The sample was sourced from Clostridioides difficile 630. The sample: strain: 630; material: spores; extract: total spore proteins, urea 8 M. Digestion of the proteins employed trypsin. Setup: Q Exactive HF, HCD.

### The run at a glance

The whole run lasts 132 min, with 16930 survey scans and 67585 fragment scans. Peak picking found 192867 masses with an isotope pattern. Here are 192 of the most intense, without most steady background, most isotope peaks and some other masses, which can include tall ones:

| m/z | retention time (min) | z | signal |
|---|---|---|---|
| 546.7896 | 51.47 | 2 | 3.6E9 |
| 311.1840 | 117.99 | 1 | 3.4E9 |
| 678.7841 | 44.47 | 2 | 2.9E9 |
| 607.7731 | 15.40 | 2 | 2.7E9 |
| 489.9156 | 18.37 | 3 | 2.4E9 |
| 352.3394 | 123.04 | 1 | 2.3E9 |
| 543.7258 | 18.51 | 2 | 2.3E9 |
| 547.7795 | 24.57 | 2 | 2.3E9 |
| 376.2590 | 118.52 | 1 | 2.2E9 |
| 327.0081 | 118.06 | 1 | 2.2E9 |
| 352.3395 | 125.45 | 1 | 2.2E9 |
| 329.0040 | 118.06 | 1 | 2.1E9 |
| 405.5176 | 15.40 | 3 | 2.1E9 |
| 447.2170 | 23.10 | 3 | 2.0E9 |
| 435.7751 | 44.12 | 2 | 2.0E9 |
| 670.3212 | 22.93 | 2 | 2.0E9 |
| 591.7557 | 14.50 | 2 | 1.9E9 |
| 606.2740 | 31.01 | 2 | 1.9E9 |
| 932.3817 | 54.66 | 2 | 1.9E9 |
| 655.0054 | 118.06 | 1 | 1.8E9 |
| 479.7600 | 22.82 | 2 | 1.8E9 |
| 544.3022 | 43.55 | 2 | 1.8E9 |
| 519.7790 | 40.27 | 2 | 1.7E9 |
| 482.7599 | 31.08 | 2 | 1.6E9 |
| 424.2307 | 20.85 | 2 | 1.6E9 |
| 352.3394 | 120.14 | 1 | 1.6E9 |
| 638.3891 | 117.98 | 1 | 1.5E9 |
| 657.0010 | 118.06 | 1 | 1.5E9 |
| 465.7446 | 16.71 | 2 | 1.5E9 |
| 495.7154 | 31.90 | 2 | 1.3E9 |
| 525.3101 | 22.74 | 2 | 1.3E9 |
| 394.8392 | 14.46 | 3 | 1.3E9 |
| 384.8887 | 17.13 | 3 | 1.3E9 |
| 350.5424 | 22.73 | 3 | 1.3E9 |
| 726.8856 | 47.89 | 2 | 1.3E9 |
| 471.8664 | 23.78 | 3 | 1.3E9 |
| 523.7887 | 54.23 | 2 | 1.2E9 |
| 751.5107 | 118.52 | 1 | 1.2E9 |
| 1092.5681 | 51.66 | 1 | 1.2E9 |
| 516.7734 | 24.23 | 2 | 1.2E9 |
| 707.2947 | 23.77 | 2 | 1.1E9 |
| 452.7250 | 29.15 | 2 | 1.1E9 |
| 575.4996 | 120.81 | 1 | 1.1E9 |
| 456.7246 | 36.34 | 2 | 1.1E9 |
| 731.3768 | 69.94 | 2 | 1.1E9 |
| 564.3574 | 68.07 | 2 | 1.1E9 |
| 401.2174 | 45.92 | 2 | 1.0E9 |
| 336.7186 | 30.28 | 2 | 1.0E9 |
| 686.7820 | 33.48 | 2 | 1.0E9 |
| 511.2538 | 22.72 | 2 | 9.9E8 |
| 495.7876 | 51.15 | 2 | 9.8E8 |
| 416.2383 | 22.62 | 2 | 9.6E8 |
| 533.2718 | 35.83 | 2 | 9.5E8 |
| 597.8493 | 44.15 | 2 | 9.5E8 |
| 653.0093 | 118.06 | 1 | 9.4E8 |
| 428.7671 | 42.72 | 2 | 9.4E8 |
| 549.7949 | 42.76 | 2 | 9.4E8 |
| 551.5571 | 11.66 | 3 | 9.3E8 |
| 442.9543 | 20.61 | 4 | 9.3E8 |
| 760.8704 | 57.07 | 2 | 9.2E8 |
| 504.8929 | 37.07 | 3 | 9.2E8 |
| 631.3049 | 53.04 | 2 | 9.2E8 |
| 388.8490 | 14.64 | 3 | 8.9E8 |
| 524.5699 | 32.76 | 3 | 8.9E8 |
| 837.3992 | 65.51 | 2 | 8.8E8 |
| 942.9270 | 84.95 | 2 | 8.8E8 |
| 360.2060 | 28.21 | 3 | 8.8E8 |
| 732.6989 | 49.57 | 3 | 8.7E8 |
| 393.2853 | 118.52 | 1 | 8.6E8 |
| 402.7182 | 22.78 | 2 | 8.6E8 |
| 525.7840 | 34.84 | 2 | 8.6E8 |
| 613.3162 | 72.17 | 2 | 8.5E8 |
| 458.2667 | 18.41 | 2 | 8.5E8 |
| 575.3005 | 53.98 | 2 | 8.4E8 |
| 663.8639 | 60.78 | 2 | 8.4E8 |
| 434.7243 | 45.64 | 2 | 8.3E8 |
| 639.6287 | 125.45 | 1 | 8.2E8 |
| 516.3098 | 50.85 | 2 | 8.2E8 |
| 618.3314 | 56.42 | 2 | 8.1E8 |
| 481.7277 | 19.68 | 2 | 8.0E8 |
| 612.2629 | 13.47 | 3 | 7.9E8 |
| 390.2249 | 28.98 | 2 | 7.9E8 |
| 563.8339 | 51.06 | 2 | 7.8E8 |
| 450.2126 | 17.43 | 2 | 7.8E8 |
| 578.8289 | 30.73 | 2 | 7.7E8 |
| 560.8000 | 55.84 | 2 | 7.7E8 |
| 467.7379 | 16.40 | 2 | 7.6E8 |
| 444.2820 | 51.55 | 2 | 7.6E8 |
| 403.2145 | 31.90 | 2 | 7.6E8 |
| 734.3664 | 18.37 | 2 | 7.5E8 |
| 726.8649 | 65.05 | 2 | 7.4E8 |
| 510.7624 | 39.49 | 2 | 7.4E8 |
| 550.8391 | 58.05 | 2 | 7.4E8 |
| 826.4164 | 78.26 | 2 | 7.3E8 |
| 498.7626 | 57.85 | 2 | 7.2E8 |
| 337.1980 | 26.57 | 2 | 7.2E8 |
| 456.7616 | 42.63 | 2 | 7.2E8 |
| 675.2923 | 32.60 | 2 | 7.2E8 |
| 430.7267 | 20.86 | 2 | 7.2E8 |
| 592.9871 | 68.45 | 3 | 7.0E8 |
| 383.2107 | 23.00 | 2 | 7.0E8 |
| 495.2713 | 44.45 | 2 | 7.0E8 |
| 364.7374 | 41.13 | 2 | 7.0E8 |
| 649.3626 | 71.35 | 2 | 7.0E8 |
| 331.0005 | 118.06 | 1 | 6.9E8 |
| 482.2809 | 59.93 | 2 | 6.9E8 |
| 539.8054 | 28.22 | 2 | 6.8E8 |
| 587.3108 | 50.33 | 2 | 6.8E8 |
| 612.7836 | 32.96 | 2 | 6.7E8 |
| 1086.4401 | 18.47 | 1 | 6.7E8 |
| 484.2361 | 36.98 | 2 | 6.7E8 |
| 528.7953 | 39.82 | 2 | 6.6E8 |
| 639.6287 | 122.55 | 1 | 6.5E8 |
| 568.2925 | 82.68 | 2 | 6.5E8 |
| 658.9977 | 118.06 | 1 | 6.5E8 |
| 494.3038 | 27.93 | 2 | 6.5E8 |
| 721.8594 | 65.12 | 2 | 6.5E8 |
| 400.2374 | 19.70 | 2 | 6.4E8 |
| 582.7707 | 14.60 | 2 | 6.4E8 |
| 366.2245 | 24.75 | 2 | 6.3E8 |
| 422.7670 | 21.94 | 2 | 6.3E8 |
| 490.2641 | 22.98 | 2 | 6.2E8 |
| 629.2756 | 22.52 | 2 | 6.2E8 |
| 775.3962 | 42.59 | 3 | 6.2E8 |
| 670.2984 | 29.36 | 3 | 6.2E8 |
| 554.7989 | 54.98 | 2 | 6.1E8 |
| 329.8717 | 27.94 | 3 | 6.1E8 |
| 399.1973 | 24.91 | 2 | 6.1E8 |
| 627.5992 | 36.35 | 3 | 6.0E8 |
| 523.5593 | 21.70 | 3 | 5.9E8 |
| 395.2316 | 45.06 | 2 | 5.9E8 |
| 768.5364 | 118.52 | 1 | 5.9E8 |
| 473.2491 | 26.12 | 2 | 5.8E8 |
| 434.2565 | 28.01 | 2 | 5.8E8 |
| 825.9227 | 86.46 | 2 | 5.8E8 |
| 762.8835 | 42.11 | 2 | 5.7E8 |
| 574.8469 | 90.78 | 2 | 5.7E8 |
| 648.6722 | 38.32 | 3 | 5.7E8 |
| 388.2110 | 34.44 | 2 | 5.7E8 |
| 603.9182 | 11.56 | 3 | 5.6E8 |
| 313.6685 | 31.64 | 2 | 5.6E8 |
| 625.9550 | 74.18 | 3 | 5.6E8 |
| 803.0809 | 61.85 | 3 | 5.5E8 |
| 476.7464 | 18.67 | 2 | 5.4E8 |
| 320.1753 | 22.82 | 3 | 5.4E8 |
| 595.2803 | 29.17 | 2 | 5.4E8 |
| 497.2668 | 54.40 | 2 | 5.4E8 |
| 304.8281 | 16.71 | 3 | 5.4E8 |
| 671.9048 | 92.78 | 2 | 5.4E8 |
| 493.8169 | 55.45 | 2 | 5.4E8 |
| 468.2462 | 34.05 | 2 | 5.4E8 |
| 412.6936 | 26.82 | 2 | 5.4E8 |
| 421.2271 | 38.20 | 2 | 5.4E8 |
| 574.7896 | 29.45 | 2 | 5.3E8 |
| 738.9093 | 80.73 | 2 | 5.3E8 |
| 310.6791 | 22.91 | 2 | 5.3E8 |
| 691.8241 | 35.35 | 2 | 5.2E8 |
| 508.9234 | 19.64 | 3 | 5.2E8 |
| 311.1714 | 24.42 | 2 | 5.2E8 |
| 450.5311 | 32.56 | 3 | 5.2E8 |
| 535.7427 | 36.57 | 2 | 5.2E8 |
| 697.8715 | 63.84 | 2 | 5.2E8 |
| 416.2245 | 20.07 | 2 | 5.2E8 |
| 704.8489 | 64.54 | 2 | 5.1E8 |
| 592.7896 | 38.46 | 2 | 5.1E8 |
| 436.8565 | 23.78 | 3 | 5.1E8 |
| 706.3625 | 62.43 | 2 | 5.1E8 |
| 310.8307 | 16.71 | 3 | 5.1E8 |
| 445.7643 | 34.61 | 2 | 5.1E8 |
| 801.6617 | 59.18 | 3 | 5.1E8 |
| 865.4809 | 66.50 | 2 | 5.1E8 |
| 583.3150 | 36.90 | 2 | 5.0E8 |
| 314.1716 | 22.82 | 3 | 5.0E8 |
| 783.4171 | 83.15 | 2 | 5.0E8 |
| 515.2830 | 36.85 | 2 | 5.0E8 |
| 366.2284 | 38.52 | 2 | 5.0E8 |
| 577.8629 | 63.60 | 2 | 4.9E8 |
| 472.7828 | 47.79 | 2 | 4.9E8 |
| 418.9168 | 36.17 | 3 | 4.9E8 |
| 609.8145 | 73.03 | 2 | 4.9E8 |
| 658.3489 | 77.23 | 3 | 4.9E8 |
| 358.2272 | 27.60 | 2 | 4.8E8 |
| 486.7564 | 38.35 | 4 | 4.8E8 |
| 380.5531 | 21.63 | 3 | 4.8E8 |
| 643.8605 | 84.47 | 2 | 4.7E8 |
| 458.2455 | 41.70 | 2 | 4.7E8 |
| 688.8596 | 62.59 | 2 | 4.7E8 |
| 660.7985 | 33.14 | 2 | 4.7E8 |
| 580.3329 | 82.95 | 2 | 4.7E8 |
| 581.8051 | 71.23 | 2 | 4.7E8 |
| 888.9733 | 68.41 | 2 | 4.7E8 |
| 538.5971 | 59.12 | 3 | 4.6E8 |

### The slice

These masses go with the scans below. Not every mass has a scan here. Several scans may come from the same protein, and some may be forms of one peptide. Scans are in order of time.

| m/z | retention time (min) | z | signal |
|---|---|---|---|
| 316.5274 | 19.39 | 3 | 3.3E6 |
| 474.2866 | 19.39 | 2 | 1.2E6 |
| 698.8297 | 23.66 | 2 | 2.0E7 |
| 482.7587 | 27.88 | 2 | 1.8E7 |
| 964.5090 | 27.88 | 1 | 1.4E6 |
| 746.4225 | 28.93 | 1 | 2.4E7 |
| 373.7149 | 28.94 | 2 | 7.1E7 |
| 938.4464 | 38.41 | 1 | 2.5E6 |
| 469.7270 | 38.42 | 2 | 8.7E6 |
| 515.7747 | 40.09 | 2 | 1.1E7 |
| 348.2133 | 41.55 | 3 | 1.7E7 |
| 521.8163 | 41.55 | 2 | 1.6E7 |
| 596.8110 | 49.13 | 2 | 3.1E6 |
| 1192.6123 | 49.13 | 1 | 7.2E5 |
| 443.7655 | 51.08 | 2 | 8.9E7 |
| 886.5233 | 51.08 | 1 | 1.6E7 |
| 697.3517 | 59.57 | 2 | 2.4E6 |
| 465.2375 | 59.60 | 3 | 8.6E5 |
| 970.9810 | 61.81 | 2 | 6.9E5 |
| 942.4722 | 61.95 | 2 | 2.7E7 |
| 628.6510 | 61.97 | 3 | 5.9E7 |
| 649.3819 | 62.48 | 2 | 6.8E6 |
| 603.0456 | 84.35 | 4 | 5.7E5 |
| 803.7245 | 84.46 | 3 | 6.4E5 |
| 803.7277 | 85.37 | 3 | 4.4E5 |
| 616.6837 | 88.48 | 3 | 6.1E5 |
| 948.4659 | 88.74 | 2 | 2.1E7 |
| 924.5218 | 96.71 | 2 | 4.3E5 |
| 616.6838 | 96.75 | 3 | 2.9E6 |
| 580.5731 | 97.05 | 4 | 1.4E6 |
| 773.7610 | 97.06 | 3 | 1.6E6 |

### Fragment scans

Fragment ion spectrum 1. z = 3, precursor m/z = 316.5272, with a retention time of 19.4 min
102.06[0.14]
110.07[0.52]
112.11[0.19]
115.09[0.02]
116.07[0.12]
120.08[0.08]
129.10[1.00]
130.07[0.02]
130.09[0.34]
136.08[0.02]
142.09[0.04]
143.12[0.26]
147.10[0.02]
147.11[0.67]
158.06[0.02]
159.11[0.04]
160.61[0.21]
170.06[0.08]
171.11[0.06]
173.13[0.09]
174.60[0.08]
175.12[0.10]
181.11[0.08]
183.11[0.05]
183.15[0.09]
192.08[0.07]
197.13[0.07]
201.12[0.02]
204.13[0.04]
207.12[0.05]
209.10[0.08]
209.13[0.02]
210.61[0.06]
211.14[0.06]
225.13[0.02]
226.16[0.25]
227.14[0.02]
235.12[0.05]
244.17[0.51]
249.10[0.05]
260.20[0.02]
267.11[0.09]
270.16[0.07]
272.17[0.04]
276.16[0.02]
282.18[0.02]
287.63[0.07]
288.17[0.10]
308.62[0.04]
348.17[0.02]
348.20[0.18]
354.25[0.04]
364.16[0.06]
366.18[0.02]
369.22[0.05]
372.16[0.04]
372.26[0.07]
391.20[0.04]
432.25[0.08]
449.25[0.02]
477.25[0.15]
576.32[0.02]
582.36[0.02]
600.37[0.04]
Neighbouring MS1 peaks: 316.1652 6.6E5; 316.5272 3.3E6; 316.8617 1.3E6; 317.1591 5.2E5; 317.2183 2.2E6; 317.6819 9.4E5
Fragment ions:
mz,ion
147.11,y1
244.17,y2
372.26,y3
600.37,y5
369.22,y6(2+)
270.16,y7(3+)
211.14,b2
348.20,b3
174.60,b3(2+)
477.25,b4
576.32,b5
129.10,y1-18
130.09,y1-17
226.16,y2-18
227.14,y2-17
354.25,y3-18
582.36,y5-18
112.11,a1
183.15,a2
449.25,a4
181.11,internal-AH-28
209.10,internal-AH
249.10,internal-HE-18
267.11,internal-HE
348.17,internal-HEV-18
366.18,internal-HEV
102.06,imm E
110.07,imm H
Best match: [Delta:H(2)C(2)]-IAHEVKPK (confidence 90%)
Protein: Serine hydroxymethyltransferase (glyA, Q183G0)

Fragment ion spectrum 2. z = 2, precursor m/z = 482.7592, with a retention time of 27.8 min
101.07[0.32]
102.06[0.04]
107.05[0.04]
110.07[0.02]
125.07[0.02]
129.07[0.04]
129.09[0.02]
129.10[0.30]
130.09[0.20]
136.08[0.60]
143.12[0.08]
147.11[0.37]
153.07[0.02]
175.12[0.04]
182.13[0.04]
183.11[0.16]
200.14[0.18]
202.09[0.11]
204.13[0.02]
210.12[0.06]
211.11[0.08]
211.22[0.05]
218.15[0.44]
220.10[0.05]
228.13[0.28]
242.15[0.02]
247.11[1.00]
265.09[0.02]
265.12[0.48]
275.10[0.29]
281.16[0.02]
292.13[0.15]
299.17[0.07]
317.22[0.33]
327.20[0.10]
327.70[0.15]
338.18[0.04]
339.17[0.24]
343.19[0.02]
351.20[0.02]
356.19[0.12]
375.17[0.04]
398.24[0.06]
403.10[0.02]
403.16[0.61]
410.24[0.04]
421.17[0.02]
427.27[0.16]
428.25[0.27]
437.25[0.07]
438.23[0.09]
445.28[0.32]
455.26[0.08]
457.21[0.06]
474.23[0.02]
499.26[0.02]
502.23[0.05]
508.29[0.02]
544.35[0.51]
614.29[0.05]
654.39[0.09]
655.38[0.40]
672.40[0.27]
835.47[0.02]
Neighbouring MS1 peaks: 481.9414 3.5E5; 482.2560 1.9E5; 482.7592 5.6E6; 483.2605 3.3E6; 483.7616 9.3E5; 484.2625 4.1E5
Fragment ions:
mz,ion
147.11,y1
218.15,y2
317.22,y3
445.28,y4
544.35,y5
672.40,y6
835.47,y7
421.17,b3
129.10,y1-18
130.09,y1-17
200.14,y2-18
427.27,y4-18
428.25,y4-17
655.38,y6-17
275.10,b2-18
403.16,b3-18
502.23,b4-18
102.06,a1
265.12,a2
228.13,internal-QV
292.13,internal-YQ
299.17,internal-QVA
327.20,internal-VQV
356.19,internal-QVQ
398.24,internal-VQVA
455.26,internal-QVQV
101.07,imm Q
136.08,imm Y
Best match: EYQVQVAK (confidence 99%)
Protein: Serine hydroxymethyltransferase (glyA, Q183G0)

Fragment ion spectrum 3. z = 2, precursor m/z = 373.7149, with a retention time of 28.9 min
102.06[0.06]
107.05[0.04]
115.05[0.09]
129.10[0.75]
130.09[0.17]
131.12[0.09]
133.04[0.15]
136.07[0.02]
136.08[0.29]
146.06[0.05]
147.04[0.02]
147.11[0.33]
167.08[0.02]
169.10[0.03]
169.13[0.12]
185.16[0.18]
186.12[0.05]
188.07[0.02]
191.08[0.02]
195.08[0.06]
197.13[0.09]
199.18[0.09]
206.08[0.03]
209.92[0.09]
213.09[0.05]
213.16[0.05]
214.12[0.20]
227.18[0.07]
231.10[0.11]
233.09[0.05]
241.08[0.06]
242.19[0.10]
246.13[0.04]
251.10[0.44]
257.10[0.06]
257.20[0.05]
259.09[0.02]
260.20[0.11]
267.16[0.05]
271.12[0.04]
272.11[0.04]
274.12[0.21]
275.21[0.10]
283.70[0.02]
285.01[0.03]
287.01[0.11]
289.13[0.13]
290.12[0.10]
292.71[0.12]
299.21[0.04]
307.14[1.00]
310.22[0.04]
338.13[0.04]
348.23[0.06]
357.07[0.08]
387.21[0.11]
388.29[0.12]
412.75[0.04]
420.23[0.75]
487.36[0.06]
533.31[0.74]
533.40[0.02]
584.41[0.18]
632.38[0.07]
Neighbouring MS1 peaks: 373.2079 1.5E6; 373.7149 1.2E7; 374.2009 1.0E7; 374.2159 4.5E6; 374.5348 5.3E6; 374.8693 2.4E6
Fragment ions:
mz,ion
147.11,y1
307.14,y2
420.23,y3
533.31,y4
267.16,y4(2+)
632.38,y5
115.05,b2
214.12,b3
129.10,y1-18
130.09,y1-17
289.13,y2-18
290.12,y2-17
186.12,a3
185.16,internal-VI-28
199.18,internal-IL-28
213.16,internal-VI
227.18,internal-IL
246.13,internal-LC[Carbamidomethyl]-28
274.12,internal-LC[Carbamidomethyl]
387.21,internal-ILC[Carbamidomethyl]
133.04,imm C(cam)
Best match: GGVILC[Carbamidomethyl]K (confidence 98%)
Protein: Serine hydroxymethyltransferase (glyA, Q183G0)

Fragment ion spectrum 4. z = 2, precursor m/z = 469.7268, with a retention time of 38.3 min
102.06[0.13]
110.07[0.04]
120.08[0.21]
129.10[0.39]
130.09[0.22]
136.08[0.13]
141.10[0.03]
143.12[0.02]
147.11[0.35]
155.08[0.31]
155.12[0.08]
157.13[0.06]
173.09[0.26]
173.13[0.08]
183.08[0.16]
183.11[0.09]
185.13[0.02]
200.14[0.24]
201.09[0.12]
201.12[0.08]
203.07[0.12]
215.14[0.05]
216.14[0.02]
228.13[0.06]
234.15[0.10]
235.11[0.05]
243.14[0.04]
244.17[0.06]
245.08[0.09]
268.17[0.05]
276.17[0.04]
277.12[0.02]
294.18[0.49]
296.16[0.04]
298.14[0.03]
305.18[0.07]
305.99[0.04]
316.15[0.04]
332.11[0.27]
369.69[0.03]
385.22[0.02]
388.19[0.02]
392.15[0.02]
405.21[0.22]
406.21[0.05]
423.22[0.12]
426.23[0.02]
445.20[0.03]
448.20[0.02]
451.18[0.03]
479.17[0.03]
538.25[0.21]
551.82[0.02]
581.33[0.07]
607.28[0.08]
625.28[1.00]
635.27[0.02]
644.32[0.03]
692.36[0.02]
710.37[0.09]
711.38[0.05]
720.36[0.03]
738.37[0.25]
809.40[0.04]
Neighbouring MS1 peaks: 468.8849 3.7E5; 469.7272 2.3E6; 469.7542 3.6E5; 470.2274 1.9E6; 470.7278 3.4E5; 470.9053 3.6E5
Fragment ions:
mz,ion
147.11,y1
294.18,y2
423.22,y3
538.25,y4
625.28,y5
738.37,y6
369.69,y6(2+)
809.40,y7
201.09,b2
129.10,y1-18
130.09,y1-17
276.17,y2-18
405.21,y3-18
607.28,y5-18
720.36,y6-18
183.08,b2-18
296.16,b3-18
102.06,a1
173.09,a2
157.13,internal-AL-28
173.13,internal-LS-28
183.11,internal-LS-18
185.13,internal-AL
201.12,internal-LS
203.07,internal-SD
245.08,internal-DE
277.12,internal-EF
298.14,internal-LSD-18
316.15,internal-LSD
332.11,internal-SDE
392.15,internal-DEF
445.20,internal-LSDE
120.08,imm F
Best match: EALSDEFK (confidence 99%)
Protein: Serine hydroxymethyltransferase (glyA, Q183G0)

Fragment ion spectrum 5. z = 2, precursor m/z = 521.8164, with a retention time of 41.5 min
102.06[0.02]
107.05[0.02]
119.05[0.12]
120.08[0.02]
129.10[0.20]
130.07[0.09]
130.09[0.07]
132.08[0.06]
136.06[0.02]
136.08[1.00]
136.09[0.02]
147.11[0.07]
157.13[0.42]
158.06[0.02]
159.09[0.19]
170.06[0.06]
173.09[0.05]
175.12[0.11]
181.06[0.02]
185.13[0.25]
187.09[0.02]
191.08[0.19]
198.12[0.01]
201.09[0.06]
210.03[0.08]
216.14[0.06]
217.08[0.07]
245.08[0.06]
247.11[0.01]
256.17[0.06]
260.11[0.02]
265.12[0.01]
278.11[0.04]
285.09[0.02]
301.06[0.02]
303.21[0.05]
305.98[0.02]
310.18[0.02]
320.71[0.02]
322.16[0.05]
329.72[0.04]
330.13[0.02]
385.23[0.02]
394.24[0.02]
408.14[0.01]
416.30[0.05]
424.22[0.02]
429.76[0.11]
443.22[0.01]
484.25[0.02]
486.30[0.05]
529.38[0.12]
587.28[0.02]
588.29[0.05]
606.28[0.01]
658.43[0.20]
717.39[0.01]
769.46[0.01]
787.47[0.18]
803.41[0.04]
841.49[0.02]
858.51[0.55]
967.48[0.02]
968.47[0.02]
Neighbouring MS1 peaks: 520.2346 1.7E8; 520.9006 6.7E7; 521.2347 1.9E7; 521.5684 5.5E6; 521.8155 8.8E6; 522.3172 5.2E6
Fragment ions:
mz,ion
175.12,y1
303.21,y2
416.30,y3
529.38,y4
658.43,y5
329.72,y5(2+)
787.47,y6
394.24,y6(2+)
858.51,y7
429.76,y7(2+)
486.30,y8(2+)
185.13,b2
256.17,b3
320.71,y5-18(2+)
769.46,y6-18
385.23,y6-18(2+)
841.49,y7-17
157.13,a2
173.09,internal-AE-28
201.09,internal-AE
330.13,internal-AEE
443.22,internal-LAEE
102.06,imm E
Best match: ALAEELIKR (confidence 99%)
Protein: Serine hydroxymethyltransferase (glyA, Q183G0)

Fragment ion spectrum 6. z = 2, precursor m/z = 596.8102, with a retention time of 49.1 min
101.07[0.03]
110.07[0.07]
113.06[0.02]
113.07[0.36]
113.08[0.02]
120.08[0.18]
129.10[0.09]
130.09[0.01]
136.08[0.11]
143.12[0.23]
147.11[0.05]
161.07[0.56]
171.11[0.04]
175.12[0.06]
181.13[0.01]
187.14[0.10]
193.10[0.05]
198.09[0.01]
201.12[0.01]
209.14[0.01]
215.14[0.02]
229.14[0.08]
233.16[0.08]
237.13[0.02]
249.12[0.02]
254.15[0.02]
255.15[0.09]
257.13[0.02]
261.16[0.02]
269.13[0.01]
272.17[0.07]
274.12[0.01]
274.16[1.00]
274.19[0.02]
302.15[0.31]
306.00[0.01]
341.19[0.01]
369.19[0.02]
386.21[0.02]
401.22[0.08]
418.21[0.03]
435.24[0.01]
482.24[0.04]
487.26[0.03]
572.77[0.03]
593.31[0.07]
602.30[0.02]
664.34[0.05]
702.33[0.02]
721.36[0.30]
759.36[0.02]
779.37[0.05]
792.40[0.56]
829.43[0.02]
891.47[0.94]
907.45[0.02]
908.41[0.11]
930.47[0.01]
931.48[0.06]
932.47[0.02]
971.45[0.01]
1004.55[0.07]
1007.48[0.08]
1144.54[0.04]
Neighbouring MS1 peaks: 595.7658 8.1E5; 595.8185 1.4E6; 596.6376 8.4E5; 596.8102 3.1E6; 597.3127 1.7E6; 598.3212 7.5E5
Fragment ions:
mz,ion
175.12,y1
272.17,y2
435.24,y3
593.31,y5
664.34,y6
721.36,y7
792.40,y8
891.47,y9
1004.55,y10
302.15,b2
401.22,b3
255.15,y2-17
418.21,y3-17
161.07,a1
274.16,a2
143.12,internal-VA-28
171.11,internal-VA
136.08,imm Y
Best match: [Carbamidomethyl]-MIVAGASAYPR (confidence 85%) or M[Carbamidomethyl]IVAGASAYPR (confidence 5%)
Protein: Serine hydroxymethyltransferase (glyA, Q183G0)

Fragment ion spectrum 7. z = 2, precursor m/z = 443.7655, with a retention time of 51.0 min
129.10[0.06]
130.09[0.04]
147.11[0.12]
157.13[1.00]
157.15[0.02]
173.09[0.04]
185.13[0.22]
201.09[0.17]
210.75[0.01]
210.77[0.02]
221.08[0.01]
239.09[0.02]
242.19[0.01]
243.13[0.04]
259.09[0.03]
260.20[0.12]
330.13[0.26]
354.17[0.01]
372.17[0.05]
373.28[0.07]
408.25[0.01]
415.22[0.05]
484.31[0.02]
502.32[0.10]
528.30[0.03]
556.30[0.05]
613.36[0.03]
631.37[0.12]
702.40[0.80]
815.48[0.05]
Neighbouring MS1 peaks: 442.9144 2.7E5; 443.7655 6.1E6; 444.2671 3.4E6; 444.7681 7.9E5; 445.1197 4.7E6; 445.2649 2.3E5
Relative to scan 5, this peptide measures about 156.10 Da lighter. The peaks in common include that scan's b2. Moved by the same mass: that scan's y2 to 147.11 (y1 here), y3 to 260.20 (y2 here), y4 to 373.28 (y3 here), y5 to 502.32 (y4 here), y6 to 631.37 (y5 here).
Fragment ions:
mz,ion
147.11,y1
260.20,y2
373.28,y3
502.32,y4
631.37,y5
702.40,y6
815.48,y7
408.25,y7(2+)
185.13,b2
129.10,y1-18
130.09,y1-17
242.19,y2-18
484.31,y4-18
613.36,y5-18
157.13,a2
173.09,internal-AE-28
201.09,internal-AE
243.13,internal-EL
259.09,internal-EE
330.13,internal-AEE
354.17,internal-EEL-18
372.17,internal-EEL
Best match: ALAEELIK (confidence 99%)
Protein: Serine hydroxymethyltransferase (glyA, Q183G0)

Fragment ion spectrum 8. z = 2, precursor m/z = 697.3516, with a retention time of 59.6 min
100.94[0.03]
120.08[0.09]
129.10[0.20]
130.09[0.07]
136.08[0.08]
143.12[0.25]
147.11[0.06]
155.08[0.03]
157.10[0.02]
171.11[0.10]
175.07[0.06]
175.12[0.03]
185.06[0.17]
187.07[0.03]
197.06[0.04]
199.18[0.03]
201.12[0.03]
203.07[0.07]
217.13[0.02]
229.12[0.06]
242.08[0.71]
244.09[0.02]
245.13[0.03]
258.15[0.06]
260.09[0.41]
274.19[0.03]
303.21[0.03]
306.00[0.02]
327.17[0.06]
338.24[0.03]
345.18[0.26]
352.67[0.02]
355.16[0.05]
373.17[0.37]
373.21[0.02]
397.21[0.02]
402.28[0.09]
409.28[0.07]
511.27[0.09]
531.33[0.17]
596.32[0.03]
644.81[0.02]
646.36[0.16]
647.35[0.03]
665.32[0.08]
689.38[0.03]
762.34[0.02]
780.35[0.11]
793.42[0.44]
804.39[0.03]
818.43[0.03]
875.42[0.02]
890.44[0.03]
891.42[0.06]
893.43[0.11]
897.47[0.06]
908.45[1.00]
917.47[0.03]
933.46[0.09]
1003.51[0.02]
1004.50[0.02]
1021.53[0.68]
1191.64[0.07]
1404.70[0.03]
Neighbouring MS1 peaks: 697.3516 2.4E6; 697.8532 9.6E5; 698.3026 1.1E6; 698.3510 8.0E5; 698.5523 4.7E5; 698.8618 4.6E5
Fragment ions:
mz,ion
147.11,y1
303.21,y2
402.28,y3
531.33,y4
646.36,y5
793.42,y6
397.21,y6(2+)
908.45,y7
1021.53,y8
511.27,y8(2+)
1191.64,y10
596.32,y10(2+)
203.07,b2
260.09,b3
373.17,b4
129.10,y1-18
130.09,y1-17
890.44,y7-18
891.42,y7-17
185.06,b2-18
242.08,b3-18
355.16,b4-18
175.07,a2
345.18,a4
143.12,internal-GL-28
171.11,internal-GL
201.12,internal-ID-28
229.12,internal-ID
258.15,internal-SGL
120.08,imm F
Best match: DSGLIDFDEVRK (confidence 99%)
Protein: Serine hydroxymethyltransferase (glyA, Q183G0)

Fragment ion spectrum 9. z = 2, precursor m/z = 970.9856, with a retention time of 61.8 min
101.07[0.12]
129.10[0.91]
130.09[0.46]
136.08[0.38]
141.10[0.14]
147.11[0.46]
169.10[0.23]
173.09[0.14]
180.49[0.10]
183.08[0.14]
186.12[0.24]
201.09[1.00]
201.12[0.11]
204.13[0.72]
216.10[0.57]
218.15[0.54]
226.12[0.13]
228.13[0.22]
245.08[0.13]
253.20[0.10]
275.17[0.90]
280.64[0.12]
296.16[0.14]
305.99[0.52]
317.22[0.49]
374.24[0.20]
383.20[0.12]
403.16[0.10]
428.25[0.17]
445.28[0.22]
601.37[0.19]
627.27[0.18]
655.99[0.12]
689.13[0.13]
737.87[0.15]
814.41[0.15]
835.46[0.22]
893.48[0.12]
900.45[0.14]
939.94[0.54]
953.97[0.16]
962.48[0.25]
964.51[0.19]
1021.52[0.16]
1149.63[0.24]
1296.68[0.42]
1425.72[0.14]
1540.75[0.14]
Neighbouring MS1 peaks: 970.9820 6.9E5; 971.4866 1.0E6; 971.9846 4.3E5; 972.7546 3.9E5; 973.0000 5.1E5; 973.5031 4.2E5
Against scan 2, the neutral mass is about 976.45 Da heavier. Shared peaks include that scan's y1, y2, y3, y4 and y7.
Fragment ions:
mz,ion
147.11,y1
218.15,y2
317.22,y3
445.28,y4
835.46,y7
964.51,y8
1149.63,y9
1296.68,y10
1425.72,y11
1540.75,y12
814.41,y13(2+)
201.09,b2
129.10,y1-18
130.09,y1-17
201.12,y2-17
428.25,y4-17
183.08,b2-18
296.16,b3-18
383.20,b4-18
627.27,b6-18
173.09,a2
962.48,precursor-17(2+)
228.13,internal-QV
245.08,internal-DE
101.07,imm Q
136.08,imm Y
Best match: EALSDEFK[Carbamidomethyl]EYQVQVAK (confidence 70%) or EALSDEFKE[Carbamidomethyl]YQVQVAK (confidence 5%)
Protein: Serine hydroxymethyltransferase (glyA, Q183G0), if the peptide is right

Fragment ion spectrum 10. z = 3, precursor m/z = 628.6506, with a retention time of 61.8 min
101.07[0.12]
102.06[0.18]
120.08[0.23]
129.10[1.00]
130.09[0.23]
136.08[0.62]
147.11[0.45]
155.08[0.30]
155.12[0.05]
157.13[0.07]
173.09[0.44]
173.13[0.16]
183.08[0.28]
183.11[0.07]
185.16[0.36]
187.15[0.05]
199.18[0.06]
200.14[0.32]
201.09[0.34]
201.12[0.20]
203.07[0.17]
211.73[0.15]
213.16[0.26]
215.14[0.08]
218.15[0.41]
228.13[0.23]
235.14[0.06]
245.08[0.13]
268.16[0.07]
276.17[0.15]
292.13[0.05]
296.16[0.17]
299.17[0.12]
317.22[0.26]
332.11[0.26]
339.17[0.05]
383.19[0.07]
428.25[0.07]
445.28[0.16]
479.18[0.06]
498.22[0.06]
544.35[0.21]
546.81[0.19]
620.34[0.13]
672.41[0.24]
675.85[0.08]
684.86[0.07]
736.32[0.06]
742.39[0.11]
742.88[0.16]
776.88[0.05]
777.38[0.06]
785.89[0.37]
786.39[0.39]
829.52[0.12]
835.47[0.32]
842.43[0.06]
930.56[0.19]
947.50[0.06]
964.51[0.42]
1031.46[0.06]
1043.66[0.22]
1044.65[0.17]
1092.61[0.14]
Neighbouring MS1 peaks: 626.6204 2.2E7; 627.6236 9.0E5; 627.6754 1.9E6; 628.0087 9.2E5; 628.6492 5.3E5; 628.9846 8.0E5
Against scan 2, the neutral mass is about 919.43 Da heavier. The peaks in common include that scan's y1, y2, y3, y4, y5, y6 and y7.
Fragment ions:
mz,ion
147.11,y1
218.15,y2
317.22,y3
445.28,y4
544.35,y5
672.41,y6
835.47,y7
964.51,y8
1092.61,y9
546.81,y9(2+)
620.34,y10(2+)
684.86,y11(2+)
742.39,y12(2+)
785.89,y13(2+)
842.43,y14(2+)
201.09,b2
129.10,y1-18
130.09,y1-17
200.14,y2-18
201.12,y2-17
428.25,y4-17
947.50,y8-17
675.85,y11-18(2+)
776.88,y13-18(2+)
777.38,y13-17(2+)
183.08,b2-18
296.16,b3-18
383.19,b4-18
498.22,b5-18
1031.46,b9-18
102.06,a1
173.09,a2
203.07,internal-SD
228.13,internal-QV
245.08,internal-DE
276.17,internal-FK
292.13,internal-YQ
299.17,internal-QVA
332.11,internal-SDE
479.18,internal-SDEF
101.07,imm Q
120.08,imm F
136.08,imm Y
786.39,y13(2+) isotope
Best match: EALSDEFKEYQVQVAK (confidence 99%)
Protein: Serine hydroxymethyltransferase (glyA, Q183G0)

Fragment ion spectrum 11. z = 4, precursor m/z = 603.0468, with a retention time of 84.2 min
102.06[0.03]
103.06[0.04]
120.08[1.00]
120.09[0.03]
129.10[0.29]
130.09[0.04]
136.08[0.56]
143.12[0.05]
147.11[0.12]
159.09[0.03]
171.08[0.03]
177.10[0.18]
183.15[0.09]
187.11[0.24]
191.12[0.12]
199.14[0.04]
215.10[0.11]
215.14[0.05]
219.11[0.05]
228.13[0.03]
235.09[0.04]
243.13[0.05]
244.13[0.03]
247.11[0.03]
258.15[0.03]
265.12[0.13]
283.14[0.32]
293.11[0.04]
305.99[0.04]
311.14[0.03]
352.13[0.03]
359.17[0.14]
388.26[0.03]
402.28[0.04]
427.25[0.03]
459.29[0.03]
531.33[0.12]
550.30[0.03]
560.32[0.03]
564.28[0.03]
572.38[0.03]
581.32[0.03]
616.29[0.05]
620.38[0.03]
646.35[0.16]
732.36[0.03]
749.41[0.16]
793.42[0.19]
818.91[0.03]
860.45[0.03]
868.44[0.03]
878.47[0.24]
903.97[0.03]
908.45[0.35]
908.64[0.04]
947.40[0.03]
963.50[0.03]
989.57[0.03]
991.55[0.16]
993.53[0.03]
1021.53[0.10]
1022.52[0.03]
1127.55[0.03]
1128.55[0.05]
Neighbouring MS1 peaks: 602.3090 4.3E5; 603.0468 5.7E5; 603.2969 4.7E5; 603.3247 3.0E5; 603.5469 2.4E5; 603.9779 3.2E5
Against scan 8, the neutral mass is about 1015.47 Da heavier. The peaks in common include that scan's y1, y3, y4, y5, y6, y7 and y8.
Fragment ions:
mz,ion
147.11,y1
402.28,y3
531.33,y4
646.35,y5
793.42,y6
908.45,y7
1021.53,y8
818.91,y14(2+)
903.97,y16(2+)
311.14,b2
129.10,y1-18
130.09,y1-17
283.14,a2
244.13,internal-DK
258.15,internal-SGL
265.12,internal-YE-28
293.11,internal-YE
102.06,imm E
120.08,imm F
136.08,imm Y
Best match: FYEYGIDKDSGLIDFDEVRK (confidence 99%)
Protein: Serine hydroxymethyltransferase (glyA, Q183G0)
Further peaks fit a co-eluting peptide: AFAGADTWATSSALAGALK (3+), giving b2 219.11, y4 388.26, y5 459.29, y6 572.38, y11 989.57

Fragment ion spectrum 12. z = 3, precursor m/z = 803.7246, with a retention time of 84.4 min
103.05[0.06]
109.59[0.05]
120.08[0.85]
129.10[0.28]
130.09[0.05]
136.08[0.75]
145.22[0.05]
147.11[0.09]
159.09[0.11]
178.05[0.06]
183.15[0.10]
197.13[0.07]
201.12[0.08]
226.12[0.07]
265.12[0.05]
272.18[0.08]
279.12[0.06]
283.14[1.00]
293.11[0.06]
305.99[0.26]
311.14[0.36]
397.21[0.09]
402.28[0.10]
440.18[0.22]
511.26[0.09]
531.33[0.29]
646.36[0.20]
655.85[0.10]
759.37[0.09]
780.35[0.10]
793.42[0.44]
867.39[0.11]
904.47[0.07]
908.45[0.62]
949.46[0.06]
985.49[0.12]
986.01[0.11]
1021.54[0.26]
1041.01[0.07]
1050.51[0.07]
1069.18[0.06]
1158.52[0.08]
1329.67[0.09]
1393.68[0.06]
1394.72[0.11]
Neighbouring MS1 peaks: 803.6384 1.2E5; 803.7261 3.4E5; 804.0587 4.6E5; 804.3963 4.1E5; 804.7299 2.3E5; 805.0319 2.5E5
Same neutral mass as scan 11, at another charge and at about the same time. Recurring here: scan 11's b2, y1, y3, y4, y5, y6, y7 and y8.
Fragment ions:
mz,ion
147.11,y1
402.28,y3
531.33,y4
646.36,y5
793.42,y6
397.21,y6(2+)
908.45,y7
1021.54,y8
511.26,y8(2+)
1393.68,y12
985.49,y17(2+)
311.14,b2
440.18,b3
129.10,y1-18
130.09,y1-17
1041.01,y18-18(2+)
283.14,a2
265.12,internal-YE-28
293.11,internal-YE
120.08,imm F
136.08,imm Y
Best match: FYEYGIDKDSGLIDFDEVRK (confidence 99%)
Protein: Serine hydroxymethyltransferase (glyA, Q183G0)

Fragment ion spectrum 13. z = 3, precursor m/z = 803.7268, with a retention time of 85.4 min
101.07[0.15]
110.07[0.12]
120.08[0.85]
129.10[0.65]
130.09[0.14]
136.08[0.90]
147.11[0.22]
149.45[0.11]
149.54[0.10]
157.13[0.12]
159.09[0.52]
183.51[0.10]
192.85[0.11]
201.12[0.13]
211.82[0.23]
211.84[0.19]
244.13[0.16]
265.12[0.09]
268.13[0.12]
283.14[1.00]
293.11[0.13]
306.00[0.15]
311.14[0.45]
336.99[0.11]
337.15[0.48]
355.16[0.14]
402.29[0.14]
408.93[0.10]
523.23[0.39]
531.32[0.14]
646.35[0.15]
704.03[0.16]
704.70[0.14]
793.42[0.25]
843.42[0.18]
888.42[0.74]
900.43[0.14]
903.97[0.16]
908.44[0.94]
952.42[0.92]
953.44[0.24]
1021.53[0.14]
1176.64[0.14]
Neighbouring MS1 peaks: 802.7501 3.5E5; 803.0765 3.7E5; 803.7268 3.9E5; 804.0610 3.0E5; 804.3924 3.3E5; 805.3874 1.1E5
The same neutral mass as scan 11, at another charge. The peaks in common include that scan's y1, y3, y4, y5, y6, y7, y8 and y16(2+).
Fragment ions:
mz,ion
147.11,y1
402.29,y3
531.32,y4
646.35,y5
793.42,y6
908.44,y7
1021.53,y8
903.97,y16(2+)
311.14,b2
129.10,y1-18
130.09,y1-17
283.14,a2
244.13,internal-DK
265.12,internal-YE-28
293.11,internal-YE
120.08,imm F
136.08,imm Y
Best match: FYEYGIDKDSGLIDFDEVRK (confidence 90%)
Protein: Serine hydroxymethyltransferase (glyA, Q183G0)

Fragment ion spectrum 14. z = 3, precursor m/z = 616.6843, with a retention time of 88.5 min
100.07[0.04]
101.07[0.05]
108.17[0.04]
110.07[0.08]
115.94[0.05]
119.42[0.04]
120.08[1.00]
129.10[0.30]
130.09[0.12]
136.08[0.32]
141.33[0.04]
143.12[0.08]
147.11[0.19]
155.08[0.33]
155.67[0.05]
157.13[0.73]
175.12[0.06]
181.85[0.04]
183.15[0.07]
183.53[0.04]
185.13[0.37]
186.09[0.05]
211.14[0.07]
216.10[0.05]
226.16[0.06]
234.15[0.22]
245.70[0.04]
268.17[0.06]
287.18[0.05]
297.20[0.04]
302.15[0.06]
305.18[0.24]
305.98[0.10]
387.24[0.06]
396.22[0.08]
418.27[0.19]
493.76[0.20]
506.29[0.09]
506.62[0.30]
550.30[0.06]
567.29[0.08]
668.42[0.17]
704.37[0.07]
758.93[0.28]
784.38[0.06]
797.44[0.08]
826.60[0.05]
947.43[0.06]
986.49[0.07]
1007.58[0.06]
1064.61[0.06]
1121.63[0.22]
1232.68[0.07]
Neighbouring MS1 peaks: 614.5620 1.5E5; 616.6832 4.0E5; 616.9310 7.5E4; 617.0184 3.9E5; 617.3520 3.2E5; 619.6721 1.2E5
Fragment ions:
mz,ion
147.11,y1
234.15,y2
305.18,y3
418.27,y4
668.42,y6
797.44,y7
1007.58,y9
1064.61,y10
1121.63,y11
758.93,y15(2+)
506.29,y15(3+)
185.13,b2
129.10,y1-18
130.09,y1-17
287.18,y3-18
1232.68,y12-17
157.13,a2
155.08,internal-PG
183.15,internal-PL-28
186.09,internal-QG
211.14,internal-PL
268.17,internal-PGI
396.22,internal-PGIQ
101.07,imm Q
110.07,imm H
120.08,imm F
Best match: AIFPGIQGGPLEHIIASK (confidence 99%)
Protein: Serine hydroxymethyltransferase (glyA, Q183G0)

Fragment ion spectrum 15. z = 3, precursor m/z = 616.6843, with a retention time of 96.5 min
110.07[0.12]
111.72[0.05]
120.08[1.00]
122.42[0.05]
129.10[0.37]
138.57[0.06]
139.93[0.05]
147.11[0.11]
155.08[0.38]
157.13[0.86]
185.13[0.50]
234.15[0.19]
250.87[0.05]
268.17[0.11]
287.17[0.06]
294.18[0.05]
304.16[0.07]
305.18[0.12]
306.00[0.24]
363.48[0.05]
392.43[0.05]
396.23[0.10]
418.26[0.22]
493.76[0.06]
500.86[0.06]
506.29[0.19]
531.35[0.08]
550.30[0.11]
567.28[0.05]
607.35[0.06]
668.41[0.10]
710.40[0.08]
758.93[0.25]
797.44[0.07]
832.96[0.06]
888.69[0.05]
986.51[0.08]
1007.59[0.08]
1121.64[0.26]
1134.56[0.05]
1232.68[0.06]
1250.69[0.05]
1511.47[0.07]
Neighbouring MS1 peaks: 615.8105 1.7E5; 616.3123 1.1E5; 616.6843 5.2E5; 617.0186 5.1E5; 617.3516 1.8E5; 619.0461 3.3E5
Same precursor as scan 14, but 8 min later. The peaks in common include scan 14's y3, y4, y6, y7, y9, y11, y15(2+) and y15(3+).
Fragment ions:
mz,ion
147.11,y1
234.15,y2
305.18,y3
418.26,y4
531.35,y5
668.41,y6
797.44,y7
1007.59,y9
1121.64,y11
710.40,y14(2+)
758.93,y15(2+)
506.29,y15(3+)
185.13,b2
129.10,y1-18
287.17,y3-18
1232.68,y12-17
157.13,a2
155.08,internal-PG
268.17,internal-PGI
396.23,internal-PGIQ
110.07,imm H
120.08,imm F
Best match: AIFPGIQGGPLEHIIASK (confidence 99%)
Protein: Serine hydroxymethyltransferase (glyA, Q183G0)

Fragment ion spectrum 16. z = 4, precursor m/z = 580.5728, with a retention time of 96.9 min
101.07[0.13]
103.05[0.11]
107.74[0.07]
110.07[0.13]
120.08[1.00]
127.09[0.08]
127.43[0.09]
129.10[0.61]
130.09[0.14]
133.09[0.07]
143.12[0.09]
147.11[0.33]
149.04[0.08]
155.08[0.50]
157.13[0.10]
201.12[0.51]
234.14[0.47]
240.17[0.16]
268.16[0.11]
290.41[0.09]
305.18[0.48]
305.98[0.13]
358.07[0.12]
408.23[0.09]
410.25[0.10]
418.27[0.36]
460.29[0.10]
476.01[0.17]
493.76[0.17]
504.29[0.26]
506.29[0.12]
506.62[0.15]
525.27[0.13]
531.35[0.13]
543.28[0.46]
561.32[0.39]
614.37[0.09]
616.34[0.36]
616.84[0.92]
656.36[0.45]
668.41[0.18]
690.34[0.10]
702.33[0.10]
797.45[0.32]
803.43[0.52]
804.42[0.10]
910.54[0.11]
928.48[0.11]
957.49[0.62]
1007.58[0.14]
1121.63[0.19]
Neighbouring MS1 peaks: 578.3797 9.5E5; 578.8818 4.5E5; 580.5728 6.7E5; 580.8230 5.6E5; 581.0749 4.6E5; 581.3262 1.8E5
Compared with scan 14, the neutral mass is about 471.23 Da heavier. Recurring here: that scan's y2, y3, y4, y6, y7, y9, y11 and y15(3+). Moved by the same mass: that scan's b2 to 656.36 (b6 here).
Fragment ions:
mz,ion
147.11,y1
234.14,y2
305.18,y3
418.27,y4
531.35,y5
668.41,y6
797.45,y7
910.54,y8
1007.58,y9
1121.63,y11
561.32,y11(2+)
506.29,y15(3+)
543.28,b5
656.36,b6
803.43,b7
957.49,b9
129.10,y1-18
130.09,y1-17
616.34,y12-18(2+)
616.84,y12-17(2+)
525.27,b5-18
201.12,a2
127.09,internal-PG-28
155.08,internal-PG
268.16,internal-PGI
460.29,internal-KAIF
101.07,imm Q
110.07,imm H
120.08,imm F
Best match: DIDKAIFPGIQGGPLEHIIASK (confidence 99%)
Protein: Serine hydroxymethyltransferase (glyA, Q183G0)

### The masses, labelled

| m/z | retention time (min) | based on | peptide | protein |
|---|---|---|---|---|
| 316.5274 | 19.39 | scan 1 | [Delta:H(2)C(2)]-IAHEVKPK | glyA |
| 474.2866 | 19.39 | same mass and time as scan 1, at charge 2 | [Delta:H(2)C(2)]-IAHEVKPK | glyA |
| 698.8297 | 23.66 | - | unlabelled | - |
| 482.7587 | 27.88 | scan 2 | EYQVQVAK | glyA |
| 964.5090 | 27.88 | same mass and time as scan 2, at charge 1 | EYQVQVAK | glyA |
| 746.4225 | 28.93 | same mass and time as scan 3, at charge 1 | GGVILC[Carbamidomethyl]K | glyA |
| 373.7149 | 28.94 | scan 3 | GGVILC[Carbamidomethyl]K | glyA |
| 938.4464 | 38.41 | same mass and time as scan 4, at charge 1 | EALSDEFK | glyA |
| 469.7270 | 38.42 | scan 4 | EALSDEFK | glyA |
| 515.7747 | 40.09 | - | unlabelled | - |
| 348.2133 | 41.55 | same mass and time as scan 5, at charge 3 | ALAEELIKR | glyA |
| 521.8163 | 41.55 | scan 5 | ALAEELIKR | glyA |
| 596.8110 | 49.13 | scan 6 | [Carbamidomethyl]-MIVAGASAYPR (site uncertain) | glyA |
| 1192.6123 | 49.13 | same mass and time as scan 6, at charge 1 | [Carbamidomethyl]-MIVAGASAYPR (site uncertain) | glyA |
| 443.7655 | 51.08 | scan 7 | ALAEELIK | glyA |
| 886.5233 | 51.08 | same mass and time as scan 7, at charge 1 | ALAEELIK | glyA |
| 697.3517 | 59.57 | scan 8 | DSGLIDFDEVRK | glyA |
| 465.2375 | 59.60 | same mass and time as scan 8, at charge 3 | DSGLIDFDEVRK | glyA |
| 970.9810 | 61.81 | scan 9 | EALSDEFK[Carbamidomethyl]EYQVQVAK (uncertain) | glyA, if the peptide is right |
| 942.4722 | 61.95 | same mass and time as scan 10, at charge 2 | EALSDEFKEYQVQVAK | glyA |
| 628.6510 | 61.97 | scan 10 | EALSDEFKEYQVQVAK | glyA |
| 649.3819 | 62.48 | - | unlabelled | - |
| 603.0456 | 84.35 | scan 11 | FYEYGIDKDSGLIDFDEVRK | glyA |
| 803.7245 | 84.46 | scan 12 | FYEYGIDKDSGLIDFDEVRK | glyA |
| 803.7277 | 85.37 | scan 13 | FYEYGIDKDSGLIDFDEVRK | glyA |
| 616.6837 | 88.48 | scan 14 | AIFPGIQGGPLEHIIASK | glyA |
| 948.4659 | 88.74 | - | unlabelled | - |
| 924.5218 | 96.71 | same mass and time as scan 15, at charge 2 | AIFPGIQGGPLEHIIASK | glyA |
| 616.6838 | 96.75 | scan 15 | AIFPGIQGGPLEHIIASK | glyA |
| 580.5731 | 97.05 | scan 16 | DIDKAIFPGIQGGPLEHIIASK | glyA |
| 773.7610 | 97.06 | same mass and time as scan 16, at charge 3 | DIDKAIFPGIQGGPLEHIIASK | glyA |

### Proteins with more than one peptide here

- Scans 1, 2, 3, 4, 5, 6, 7, 8, 10, 11, 12, 13, 14, 15 and 16: 12 peptides of Serine hydroxymethyltransferase (glyA, Q183G0). These scans cover residues 139-177, 234-240, 246-267, 273-288 and 292-300 of its 414 residues. Scan 9 may belong here too.